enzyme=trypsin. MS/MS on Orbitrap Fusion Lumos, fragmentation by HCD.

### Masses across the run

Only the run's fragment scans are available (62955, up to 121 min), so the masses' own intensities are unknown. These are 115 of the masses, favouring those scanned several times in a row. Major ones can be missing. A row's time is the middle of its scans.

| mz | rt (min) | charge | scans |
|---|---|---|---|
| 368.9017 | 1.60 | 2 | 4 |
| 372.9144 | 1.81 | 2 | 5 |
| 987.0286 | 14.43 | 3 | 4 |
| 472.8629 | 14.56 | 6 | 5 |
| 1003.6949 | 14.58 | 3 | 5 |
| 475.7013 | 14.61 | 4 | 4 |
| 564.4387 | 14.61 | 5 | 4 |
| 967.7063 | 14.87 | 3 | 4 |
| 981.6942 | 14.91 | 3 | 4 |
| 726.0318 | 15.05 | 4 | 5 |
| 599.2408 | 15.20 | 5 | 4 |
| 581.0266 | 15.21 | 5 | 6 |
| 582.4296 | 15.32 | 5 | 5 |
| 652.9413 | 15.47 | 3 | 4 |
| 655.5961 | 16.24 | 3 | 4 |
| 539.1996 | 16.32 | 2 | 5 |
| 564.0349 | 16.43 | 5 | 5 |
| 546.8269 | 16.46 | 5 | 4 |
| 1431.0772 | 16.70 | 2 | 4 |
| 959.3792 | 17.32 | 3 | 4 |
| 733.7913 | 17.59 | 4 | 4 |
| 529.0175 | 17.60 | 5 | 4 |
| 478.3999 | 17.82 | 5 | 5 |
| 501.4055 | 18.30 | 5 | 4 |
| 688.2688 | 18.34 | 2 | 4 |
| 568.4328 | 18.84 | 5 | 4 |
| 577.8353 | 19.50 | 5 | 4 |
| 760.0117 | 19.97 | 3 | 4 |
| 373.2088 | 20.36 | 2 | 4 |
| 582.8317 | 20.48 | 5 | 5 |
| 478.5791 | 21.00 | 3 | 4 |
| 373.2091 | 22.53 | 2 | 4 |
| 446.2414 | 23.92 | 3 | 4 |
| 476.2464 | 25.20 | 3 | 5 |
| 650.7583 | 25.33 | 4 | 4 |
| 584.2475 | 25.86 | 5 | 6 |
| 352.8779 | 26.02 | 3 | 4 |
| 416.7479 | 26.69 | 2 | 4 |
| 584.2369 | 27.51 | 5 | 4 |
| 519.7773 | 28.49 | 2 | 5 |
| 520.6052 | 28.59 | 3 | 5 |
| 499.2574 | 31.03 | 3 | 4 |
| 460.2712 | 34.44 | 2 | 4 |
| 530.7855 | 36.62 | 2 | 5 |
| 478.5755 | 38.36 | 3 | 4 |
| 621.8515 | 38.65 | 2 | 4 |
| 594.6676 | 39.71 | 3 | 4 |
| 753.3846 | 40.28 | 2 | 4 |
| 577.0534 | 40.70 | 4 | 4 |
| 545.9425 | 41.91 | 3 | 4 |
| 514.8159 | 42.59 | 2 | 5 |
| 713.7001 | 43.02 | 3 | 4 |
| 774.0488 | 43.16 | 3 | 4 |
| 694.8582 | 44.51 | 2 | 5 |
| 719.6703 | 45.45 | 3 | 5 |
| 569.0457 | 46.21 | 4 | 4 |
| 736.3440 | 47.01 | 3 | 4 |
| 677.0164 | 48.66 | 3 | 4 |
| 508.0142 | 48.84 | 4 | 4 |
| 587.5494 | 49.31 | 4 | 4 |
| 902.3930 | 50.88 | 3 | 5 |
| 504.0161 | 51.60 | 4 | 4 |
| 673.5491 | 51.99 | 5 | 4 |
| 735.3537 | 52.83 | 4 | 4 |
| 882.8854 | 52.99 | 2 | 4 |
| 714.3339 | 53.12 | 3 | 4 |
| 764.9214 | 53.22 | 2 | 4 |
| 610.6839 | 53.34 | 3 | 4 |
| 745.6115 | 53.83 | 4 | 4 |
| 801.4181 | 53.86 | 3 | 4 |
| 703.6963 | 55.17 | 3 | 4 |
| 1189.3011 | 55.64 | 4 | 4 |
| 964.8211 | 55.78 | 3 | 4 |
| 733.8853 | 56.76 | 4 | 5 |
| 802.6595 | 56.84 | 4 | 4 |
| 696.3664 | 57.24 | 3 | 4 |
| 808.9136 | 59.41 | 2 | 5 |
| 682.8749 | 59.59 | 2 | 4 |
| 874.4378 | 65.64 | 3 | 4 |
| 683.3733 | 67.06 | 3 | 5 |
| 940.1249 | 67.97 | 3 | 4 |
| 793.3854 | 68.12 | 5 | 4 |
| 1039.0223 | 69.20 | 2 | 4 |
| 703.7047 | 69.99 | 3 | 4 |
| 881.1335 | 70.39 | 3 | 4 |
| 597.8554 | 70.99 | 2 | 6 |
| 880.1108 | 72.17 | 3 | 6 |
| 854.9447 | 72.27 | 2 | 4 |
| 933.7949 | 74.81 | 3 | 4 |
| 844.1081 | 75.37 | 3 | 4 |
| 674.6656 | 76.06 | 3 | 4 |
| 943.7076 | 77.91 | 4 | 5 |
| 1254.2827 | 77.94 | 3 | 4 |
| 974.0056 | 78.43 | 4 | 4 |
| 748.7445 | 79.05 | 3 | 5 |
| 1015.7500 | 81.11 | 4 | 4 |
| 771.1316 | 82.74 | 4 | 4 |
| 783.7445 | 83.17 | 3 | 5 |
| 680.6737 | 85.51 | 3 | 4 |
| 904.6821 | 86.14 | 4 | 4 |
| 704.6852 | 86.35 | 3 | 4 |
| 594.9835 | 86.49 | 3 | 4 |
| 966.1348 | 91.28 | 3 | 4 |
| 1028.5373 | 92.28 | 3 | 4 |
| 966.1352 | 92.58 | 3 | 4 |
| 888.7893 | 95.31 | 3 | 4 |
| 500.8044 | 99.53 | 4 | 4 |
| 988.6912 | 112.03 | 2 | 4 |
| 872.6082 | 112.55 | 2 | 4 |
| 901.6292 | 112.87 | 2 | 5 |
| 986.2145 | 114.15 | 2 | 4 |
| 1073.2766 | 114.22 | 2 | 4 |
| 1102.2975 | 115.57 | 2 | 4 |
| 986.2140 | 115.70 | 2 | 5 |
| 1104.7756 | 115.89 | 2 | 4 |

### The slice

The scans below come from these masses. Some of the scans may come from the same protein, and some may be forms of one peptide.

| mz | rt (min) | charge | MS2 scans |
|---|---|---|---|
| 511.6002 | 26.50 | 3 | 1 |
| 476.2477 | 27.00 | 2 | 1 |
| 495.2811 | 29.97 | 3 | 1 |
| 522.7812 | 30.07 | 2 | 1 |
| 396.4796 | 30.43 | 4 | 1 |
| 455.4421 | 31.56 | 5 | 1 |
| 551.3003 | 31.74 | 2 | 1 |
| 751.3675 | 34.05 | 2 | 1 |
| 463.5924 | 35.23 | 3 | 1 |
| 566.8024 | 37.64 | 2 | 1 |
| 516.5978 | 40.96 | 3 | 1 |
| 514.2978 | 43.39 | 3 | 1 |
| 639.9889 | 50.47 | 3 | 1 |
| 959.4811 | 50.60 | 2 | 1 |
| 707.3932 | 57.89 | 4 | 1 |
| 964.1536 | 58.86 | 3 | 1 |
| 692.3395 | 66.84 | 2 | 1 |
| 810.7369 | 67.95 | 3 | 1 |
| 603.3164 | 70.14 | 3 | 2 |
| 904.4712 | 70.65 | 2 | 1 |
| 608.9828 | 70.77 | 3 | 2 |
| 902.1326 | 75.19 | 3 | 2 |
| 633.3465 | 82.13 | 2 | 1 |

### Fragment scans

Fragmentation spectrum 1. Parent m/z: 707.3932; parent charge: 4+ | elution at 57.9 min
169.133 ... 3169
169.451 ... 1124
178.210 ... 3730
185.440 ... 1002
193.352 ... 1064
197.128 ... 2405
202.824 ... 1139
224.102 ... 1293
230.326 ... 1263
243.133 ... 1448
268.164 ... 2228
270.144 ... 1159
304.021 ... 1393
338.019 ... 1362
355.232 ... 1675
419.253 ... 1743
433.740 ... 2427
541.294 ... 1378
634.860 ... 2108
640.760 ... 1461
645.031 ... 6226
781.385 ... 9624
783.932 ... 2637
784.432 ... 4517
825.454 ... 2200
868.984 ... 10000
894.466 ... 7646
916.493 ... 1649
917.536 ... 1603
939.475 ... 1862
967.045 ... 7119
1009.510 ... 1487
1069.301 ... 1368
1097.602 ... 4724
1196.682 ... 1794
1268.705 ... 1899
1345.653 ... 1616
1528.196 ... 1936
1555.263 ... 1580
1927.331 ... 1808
Top candidate: YGYKPTAIPVAVDALAVFVHKDNPIK
Confidence: 60%
Peak labels:
1097.602: y9
1196.682: y10
783.932: y14²⁺
868.984: y16²⁺
967.045: y18²⁺
645.031: y18³⁺
781.385: b7
894.466: b8
169.133: PV-CO internal
197.128: PV internal
268.164: PVA internal
270.144: PTA internal
355.232: ALAV internal
784.432: y14²⁺+i

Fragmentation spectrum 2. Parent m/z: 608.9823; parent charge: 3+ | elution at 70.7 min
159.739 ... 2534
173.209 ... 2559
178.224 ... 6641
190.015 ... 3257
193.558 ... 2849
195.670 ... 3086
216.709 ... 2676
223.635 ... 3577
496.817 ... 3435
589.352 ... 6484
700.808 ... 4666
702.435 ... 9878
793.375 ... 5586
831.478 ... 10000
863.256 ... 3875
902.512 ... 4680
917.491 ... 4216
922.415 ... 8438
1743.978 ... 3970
Top candidate: KTSLESM(+15.99)EAEIESLLK isolated at M+1
Confidence: 90%
Peak labels:
589.352: y5
702.435: y6
831.478: y7
902.512: y8
793.375: b7
922.415: b8

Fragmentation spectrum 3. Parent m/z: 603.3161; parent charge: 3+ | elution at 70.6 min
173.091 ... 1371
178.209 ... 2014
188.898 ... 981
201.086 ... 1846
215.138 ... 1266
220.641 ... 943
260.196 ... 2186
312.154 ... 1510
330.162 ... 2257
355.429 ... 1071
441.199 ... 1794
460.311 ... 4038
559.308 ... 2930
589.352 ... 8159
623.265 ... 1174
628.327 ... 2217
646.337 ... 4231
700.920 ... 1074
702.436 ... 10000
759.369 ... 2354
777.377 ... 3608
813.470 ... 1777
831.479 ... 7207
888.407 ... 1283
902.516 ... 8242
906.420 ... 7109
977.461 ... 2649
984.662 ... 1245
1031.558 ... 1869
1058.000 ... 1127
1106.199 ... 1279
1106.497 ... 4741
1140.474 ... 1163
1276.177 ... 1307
Top candidate: KTSLESMEAEIESLLK
Confidence: 99%
Peak labels:
260.196: y2
460.311: y4
589.352: y5
702.436: y6
831.479: y7
902.516: y8
1031.558: y9
559.308: b5
646.337: b6
777.377: b7
906.420: b8
977.461: b9
1106.497: b10
813.470: y7-H2O
628.327: b6-H2O
759.369: b7-H2O
888.407: b8-H2O
173.091: EA-CO internal
201.086: EA internal
312.154: SLE-H2O internal
330.162: SLE internal

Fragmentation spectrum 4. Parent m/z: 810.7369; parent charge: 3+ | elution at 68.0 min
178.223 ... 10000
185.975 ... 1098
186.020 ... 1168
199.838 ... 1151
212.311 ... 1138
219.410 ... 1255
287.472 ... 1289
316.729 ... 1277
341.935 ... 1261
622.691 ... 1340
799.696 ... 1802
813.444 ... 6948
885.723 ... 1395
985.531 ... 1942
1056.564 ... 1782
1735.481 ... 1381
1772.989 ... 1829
Top candidate: MNPDQGISAAEFIATAPVEEIAR
Confidence: 60%
Peak labels:
813.444: y7
985.531: y9
1056.564: y10

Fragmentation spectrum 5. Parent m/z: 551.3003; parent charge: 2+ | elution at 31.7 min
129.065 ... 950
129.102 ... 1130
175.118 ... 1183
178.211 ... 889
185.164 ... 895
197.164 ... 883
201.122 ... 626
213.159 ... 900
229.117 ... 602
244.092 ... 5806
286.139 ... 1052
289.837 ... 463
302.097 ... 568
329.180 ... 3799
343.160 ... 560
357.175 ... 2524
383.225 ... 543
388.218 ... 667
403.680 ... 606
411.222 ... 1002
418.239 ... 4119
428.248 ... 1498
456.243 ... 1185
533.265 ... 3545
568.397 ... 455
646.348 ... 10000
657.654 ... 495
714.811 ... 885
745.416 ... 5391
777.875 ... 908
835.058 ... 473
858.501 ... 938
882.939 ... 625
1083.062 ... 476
Top candidate: AGDLVIDGSVR
Confidence: 99%
Peak labels:
175.118: y1
418.239: y4
533.265: y5
646.348: y6
745.416: y7
858.501: y8
129.065: b2
244.092: b3
357.175: b4
456.243: b5
329.180: a4
428.248: a5
185.164: LV-CO internal
201.122: DL-CO internal
213.159: LV internal
229.117: DL internal
286.139: GDL internal

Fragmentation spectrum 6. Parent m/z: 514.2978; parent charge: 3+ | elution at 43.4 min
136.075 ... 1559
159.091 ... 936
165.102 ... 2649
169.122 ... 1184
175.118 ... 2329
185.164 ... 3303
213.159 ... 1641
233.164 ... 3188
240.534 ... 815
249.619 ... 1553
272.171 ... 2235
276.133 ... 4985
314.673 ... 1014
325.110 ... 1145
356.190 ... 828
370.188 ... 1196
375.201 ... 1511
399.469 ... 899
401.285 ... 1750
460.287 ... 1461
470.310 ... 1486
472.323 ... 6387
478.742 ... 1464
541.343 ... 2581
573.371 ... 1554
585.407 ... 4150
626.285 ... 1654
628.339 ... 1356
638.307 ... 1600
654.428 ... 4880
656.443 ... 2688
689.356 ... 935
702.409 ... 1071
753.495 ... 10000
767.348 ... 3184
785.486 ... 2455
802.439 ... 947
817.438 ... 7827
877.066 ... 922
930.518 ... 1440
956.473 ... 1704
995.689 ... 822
Top candidate: KRDDLQEAIALLR
Confidence: 99%
Peak labels:
175.118: y1
401.285: y3
472.323: y4
585.407: y5
656.443: y6
785.486: y7
628.339: b5
314.673: b5²⁺
956.473: b8
478.742: b8²⁺
249.619: b4-NH3²⁺
370.188: b6-NH3²⁺
Likely interfering peptide: FQVLAPVVR/2 at m/z 514.82, with b2 276.133, b3 375.201, y4 470.310, y5 541.343, y6 654.428, y7 753.495

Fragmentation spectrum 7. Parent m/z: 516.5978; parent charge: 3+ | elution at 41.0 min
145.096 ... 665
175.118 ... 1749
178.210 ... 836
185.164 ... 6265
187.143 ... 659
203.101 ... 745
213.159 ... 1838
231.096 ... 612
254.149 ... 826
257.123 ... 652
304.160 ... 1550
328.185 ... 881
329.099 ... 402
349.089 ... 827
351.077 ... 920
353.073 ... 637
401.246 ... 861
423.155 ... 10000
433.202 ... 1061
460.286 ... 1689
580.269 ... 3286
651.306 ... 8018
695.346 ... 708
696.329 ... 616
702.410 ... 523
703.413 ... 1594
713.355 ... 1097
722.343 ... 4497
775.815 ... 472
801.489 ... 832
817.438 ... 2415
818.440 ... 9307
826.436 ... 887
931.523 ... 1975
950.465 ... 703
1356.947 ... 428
Top candidate: ATVANAANLAAFEER
Confidence: 99%
Peak labels:
175.118: y1
304.160: y2
433.202: y3
580.269: y4
651.306: y5
722.343: y6
713.355: b8
826.436: b9
254.149: b3-H2O
695.346: b8-H2O
696.329: b8-NH3
145.096: a2
257.123: ANA internal
Likely interfering peptide: VLDELTLAR/2 at m/z 515.30, with b2 213.159, b3 328.185, y4 460.286, y6 702.410, y7 817.438

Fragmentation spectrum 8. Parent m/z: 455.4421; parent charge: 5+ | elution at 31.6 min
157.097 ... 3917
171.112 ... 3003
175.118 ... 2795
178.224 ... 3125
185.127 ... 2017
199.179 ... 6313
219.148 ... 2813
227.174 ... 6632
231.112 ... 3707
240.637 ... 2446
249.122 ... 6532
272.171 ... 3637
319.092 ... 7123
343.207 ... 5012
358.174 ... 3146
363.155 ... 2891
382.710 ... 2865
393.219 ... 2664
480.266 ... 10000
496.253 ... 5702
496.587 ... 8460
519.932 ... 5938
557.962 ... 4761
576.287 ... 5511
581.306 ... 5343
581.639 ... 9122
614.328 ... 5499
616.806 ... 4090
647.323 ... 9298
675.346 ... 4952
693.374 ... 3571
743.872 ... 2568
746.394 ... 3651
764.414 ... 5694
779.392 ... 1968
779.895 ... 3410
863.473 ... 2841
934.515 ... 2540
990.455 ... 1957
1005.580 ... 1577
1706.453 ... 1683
Top candidate: GVEFVALAHGDDKAVANVHAPR
Confidence: 99%
Peak labels:
175.118: y1
272.171: y2
343.207: y3
480.266: y4
240.637: y4²⁺
693.374: y6
764.414: y7
382.710: y7²⁺
863.473: y8
934.515: y9
393.219: y11³⁺
675.346: y13²⁺
743.872: y14²⁺
496.253: y14³⁺
779.392: y15²⁺
519.932: y15³⁺
581.306: y17³⁺
614.328: y18³⁺
157.097: b2
171.112: VA internal
185.127: AL internal
496.587: y14³⁺+i
581.639: y17³⁺+i
779.895: y15²⁺+i
Likely interfering peptide: MGLADEVATYHR/3 at m/z 454.89, with y4 576.287, y5 647.323, y6 746.394, y8 990.455

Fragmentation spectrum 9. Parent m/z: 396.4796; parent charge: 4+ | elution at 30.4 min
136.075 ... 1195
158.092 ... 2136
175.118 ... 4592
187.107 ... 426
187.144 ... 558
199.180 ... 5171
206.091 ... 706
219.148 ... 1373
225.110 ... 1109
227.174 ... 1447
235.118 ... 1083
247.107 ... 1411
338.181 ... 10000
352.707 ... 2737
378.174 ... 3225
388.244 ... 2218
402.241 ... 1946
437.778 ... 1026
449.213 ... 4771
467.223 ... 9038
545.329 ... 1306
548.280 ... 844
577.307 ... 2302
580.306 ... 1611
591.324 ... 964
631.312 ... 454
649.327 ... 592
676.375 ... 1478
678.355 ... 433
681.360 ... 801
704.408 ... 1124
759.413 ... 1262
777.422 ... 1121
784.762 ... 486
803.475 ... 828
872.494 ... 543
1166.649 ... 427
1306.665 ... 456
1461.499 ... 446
Top candidate: ILKPHDVVTLEYR
Confidence: 99%
Peak labels:
175.118: y1
338.181: y2
467.223: y3
580.306: y4
681.360: y5
227.174: b2
704.408: b6
352.707: b6²⁺
803.475: b7
402.241: b7²⁺
158.092: y1-NH3
449.213: y3-H2O
225.110: y3-H2O²⁺
199.180: a2
235.118: PH internal
548.280: PHDVV internal
649.327: PHDVVT internal
136.075: immonium Y

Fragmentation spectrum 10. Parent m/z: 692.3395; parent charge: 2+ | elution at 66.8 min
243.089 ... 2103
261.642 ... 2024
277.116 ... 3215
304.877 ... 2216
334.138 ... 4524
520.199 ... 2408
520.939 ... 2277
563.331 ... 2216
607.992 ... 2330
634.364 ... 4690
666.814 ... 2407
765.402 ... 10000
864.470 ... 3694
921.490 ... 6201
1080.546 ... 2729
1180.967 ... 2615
Top candidate: M(+15.99)RSEVMSVSSVR
Confidence: 90%
Peak labels:
634.364: y6
765.402: y7
864.470: y8
1080.546: y10

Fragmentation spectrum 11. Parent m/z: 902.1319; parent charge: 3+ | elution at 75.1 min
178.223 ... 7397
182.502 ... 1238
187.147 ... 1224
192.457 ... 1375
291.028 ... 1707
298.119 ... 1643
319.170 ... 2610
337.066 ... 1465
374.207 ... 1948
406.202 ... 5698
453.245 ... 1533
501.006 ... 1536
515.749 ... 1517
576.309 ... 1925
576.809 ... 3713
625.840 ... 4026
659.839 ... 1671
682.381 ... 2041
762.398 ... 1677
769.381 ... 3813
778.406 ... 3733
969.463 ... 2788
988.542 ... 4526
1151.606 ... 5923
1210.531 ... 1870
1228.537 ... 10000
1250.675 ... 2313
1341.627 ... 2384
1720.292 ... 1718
Top candidate: PGQPVEVAPIYVLLGSDEASYISGSR
Confidence: 90%
Peak labels:
319.170: y3
406.202: y4
769.381: y7
969.463: y9
1228.537: y12
1341.627: y13
778.406: b8
988.542: b10
1151.606: b11
1250.675: b12
1210.531: y12-H2O
374.207: PIY internal

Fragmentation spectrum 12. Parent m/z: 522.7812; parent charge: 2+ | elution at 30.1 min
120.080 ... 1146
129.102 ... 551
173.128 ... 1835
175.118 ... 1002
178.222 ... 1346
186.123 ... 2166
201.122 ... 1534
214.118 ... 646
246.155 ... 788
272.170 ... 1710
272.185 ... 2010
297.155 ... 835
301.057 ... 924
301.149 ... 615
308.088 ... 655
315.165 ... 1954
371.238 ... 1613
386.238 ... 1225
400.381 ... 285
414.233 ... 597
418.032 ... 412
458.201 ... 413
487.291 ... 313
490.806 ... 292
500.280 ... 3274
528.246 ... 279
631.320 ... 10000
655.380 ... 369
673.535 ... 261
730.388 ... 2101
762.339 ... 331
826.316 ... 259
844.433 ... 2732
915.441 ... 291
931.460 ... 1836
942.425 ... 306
Top candidate: LSNVMEVPR
Confidence: 99%
Peak labels:
175.118: y1
272.170: y2
371.238: y3
500.280: y4
631.320: y5
730.388: y6
844.433: y7
931.460: y8
201.122: b2
315.165: b3
414.233: b4
297.155: b3-H2O
528.246: b5-NH3
173.128: a2
386.238: a4
186.123: NV-CO internal
214.118: NV internal
301.149: SNV internal

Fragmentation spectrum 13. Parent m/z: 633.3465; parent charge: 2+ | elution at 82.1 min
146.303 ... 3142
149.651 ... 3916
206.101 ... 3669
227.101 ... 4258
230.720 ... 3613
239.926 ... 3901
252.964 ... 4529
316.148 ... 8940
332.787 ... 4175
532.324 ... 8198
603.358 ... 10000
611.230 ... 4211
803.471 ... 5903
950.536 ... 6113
Top candidate: (+42.01)-TTAFSLAPLFR
Confidence: 90%
Peak labels:
532.324: y4
603.358: y5
803.471: y7
950.536: y8
316.148: b3
227.101: b2-H2O

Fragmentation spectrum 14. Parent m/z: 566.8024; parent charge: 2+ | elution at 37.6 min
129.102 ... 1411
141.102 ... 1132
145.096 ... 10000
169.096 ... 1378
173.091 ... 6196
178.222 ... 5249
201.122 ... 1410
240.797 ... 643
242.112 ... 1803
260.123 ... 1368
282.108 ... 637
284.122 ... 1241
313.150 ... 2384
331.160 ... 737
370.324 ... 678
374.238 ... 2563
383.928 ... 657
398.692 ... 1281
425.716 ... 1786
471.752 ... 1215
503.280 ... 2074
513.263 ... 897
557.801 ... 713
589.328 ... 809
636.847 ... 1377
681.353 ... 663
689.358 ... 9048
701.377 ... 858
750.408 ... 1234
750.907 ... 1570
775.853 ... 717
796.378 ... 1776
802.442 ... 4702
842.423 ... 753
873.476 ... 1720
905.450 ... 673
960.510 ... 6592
Top candidate: TASAIWQ(+0.98)GGLK
Confidence: 99%
Peak labels:
374.238: y4
503.280: y5
689.358: y6
802.442: y7
873.476: y8
960.510: y9
173.091: b2
260.123: b3
331.160: b4
129.102: y1-H2O
471.752: y9-H2O²⁺
242.112: b3-H2O
313.150: b4-H2O
145.096: a2
557.801: p-H2O²⁺

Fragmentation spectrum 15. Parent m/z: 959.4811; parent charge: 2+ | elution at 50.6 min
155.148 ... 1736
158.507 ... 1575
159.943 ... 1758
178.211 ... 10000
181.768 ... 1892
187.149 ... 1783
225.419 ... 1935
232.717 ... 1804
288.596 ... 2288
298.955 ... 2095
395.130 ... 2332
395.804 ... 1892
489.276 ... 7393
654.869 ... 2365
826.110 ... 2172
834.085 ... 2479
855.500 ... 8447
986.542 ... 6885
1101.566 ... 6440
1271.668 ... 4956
Top candidate: IGAGTSC(+57.02)GLDMGPLVTAAAR
Confidence: 90%
Peak labels:
489.276: y5
855.500: y9
986.542: y10
1101.566: y11
1271.668: y13

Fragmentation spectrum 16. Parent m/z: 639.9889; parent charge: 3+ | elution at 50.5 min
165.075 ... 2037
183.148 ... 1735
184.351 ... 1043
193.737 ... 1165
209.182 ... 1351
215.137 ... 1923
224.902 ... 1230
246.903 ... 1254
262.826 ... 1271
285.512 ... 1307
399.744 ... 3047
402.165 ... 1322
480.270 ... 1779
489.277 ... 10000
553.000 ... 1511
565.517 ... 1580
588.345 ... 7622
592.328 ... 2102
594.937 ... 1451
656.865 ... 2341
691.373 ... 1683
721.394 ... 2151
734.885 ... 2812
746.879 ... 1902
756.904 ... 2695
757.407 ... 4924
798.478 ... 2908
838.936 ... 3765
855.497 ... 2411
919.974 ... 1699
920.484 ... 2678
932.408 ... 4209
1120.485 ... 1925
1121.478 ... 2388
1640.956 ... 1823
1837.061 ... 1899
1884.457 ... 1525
Top candidate: IGAGTSC(+57.02)GLDMGPLVTAAAR
Confidence: 90%
Peak labels:
489.277: y5
588.345: y6
798.478: y8
399.744: y8²⁺
855.497: y9
932.408: b10
1120.485: b12

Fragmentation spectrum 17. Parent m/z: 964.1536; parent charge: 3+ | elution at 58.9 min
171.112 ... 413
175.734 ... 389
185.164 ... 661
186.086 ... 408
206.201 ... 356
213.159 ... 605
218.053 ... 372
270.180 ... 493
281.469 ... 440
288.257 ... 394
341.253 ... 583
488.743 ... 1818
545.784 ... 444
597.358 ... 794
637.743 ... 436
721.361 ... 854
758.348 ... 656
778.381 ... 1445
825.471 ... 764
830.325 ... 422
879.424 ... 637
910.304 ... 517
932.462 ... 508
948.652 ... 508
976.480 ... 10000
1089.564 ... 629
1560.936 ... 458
Top candidate: SLGVDLIDVSSGGTSVNAEIPTGPGYQTR
Confidence: 60%
Peak labels:
721.361: y6
778.381: y7
879.424: y8
976.480: y9
488.743: y9²⁺
1089.564: y10
171.112: LG internal
186.086: NA internal
270.180: LGV internal

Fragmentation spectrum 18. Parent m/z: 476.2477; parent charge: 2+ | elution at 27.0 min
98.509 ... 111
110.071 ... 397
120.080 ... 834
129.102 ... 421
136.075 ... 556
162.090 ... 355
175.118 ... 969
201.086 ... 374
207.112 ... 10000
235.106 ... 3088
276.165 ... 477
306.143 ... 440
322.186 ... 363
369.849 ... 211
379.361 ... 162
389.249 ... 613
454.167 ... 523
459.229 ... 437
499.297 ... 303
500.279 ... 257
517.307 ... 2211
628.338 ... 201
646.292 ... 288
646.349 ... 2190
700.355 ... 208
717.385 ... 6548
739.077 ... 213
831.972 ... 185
Top candidate: SFAEQLTR
Confidence: 99%
Peak labels:
175.118: y1
276.165: y2
389.249: y3
517.307: y4
646.349: y5
717.385: y6
235.106: b2
306.143: b3
499.297: y4-H2O
500.279: y4-NH3
628.338: y5-H2O
700.355: y6-NH3
207.112: a2
201.086: AE internal
120.080: immonium F

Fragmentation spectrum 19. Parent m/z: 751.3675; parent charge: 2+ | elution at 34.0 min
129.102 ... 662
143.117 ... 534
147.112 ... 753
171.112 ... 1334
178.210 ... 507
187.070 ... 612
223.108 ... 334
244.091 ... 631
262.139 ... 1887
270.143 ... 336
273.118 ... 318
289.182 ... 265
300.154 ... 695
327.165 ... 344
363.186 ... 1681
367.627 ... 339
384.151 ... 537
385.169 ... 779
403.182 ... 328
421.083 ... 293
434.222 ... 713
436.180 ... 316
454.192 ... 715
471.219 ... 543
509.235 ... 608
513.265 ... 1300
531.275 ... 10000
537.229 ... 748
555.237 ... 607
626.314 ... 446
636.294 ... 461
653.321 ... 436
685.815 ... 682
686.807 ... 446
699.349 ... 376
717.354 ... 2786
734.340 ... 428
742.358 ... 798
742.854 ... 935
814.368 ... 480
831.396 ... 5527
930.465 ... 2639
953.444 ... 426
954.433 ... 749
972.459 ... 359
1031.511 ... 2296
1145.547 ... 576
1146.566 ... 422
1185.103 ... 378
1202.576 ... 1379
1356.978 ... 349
Top candidate: LGEGNTVNWPATDK
Confidence: 99%
Peak labels:
147.112: y1
262.139: y2
363.186: y3
434.222: y4
531.275: y5
717.354: y6
831.396: y7
930.465: y8
1031.511: y9
1145.547: y10
1202.576: y11
171.112: b2
300.154: b3
471.219: b5
129.102: y1-H2O
513.265: y5-H2O
699.349: y6-H2O
814.368: y7-NH3
685.815: y13-H2O²⁺
454.192: b5-NH3
555.237: b6-NH3
653.321: b7-H2O
953.444: b9-H2O
954.433: b9-NH3
143.117: a2
742.358: p-H2O²⁺
742.854: p-NH3²⁺
187.070: GE internal
244.091: GEG internal
270.143: PAT internal
273.118: GNT internal
385.169: PATD internal

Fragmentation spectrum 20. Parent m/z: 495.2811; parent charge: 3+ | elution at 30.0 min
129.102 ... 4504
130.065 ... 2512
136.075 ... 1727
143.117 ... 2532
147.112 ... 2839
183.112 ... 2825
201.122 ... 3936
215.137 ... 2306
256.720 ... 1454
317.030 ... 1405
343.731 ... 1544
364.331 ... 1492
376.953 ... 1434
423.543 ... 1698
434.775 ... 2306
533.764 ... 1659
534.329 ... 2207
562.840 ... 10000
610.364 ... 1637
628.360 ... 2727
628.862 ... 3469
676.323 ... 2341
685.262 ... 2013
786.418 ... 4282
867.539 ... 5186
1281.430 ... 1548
Top candidate: EVMGSLPVRPATVK
Confidence: 90%
Peak labels:
147.112: y1
867.539: y8
534.329: y10²⁺
562.840: y11²⁺
628.360: y12²⁺
129.102: y1-H2O
201.122: a2
628.862: y12²⁺+i

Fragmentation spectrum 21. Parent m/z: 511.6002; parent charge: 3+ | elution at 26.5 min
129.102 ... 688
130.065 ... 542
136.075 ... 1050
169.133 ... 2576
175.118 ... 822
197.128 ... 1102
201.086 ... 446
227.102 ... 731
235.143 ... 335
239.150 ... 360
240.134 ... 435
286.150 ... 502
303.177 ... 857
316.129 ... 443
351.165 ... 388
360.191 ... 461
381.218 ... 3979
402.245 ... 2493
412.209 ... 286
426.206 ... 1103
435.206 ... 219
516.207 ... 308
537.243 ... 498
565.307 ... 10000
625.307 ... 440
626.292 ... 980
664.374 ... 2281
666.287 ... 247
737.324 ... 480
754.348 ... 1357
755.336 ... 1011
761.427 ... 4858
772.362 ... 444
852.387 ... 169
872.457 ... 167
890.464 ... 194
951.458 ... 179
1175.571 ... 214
Top candidate: no reliable match

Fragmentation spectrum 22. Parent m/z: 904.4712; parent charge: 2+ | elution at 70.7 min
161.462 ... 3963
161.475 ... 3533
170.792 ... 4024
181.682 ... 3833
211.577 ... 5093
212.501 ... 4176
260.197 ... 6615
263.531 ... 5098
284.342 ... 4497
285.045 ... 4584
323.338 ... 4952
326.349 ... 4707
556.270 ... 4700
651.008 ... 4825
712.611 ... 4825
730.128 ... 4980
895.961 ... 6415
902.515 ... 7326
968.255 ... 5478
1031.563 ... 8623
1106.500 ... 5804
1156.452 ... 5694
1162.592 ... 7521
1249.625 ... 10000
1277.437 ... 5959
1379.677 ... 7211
The same neutral mass as scan 3, in a different charge state and at about the same time. The peaks in common include that scan's b10, y2, y8 and y9.
Top candidate: KTSLESMEAEIESLLK
Confidence: 90%
Peak labels:
260.197: y2
902.515: y8
1031.563: y9
1162.592: y10
1249.625: y11
1106.500: b10
895.961: p-NH3²⁺

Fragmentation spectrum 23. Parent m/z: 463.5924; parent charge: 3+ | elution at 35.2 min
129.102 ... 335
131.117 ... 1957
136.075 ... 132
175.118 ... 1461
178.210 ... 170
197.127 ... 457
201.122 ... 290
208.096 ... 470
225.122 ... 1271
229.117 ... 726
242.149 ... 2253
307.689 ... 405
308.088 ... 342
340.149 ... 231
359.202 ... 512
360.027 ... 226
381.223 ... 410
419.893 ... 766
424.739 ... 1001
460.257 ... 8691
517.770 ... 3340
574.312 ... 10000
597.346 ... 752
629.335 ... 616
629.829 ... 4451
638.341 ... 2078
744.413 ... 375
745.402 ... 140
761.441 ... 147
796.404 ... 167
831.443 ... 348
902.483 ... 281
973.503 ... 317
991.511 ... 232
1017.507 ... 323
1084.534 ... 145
Top candidate: LQLDASFSPVRR
Confidence: 99%
Peak labels:
175.118: y1
307.689: y5²⁺
761.441: y6
381.223: y6²⁺
424.739: y7²⁺
460.257: y8²⁺
517.770: y9²⁺
574.312: y10²⁺
638.341: y11²⁺
242.149: b2
597.346: y5-NH3
744.413: y6-NH3
831.443: y7-NH3
902.483: y8-NH3
1017.507: y9-NH3
629.335: y11-H2O²⁺
629.829: y11-NH3²⁺
225.122: b2-NH3
197.127: PV internal
201.122: LD-CO internal
229.117: LD internal

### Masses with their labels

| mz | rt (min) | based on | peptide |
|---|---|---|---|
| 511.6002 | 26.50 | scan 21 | no label |
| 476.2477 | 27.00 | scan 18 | SFAEQLTR |
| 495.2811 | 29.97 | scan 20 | EVMGSLPVRPATVK |
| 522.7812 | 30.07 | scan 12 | LSNVMEVPR |
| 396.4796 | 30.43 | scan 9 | ILKPHDVVTLEYR |
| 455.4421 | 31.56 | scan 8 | GVEFVALAHGDDKAVANVHAPR |
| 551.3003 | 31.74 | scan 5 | AGDLVIDGSVR |
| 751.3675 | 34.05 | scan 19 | LGEGNTVNWPATDK |
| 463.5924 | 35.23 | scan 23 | LQLDASFSPVRR |
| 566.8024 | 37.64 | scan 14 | TASAIWQ(+0.98)GGLK |
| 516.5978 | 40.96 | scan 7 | ATVANAANLAAFEER |
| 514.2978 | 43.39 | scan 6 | KRDDLQEAIALLR |
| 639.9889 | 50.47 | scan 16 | IGAGTSC(+57.02)GLDMGPLVTAAAR |
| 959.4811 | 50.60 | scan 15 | IGAGTSC(+57.02)GLDMGPLVTAAAR |
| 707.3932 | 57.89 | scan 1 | YGYKPTAIPVAVDALAVFVHKDNPIK (uncertain) |
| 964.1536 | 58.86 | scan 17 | SLGVDLIDVSSGGTSVNAEIPTGPGYQTR (uncertain) |
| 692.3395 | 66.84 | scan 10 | M(+15.99)RSEVMSVSSVR |
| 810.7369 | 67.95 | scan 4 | MNPDQGISAAEFIATAPVEEIAR (uncertain) |
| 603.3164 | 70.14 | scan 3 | KTSLESMEAEIESLLK |
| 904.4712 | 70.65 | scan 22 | KTSLESMEAEIESLLK |
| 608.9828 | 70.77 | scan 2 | KTSLESM(+15.99)EAEIESLLK isolated at M+1 |
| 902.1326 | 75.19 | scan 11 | PGQPVEVAPIYVLLGSDEASYISGSR |
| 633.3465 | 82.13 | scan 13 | (+42.01)-TTAFSLAPLFR |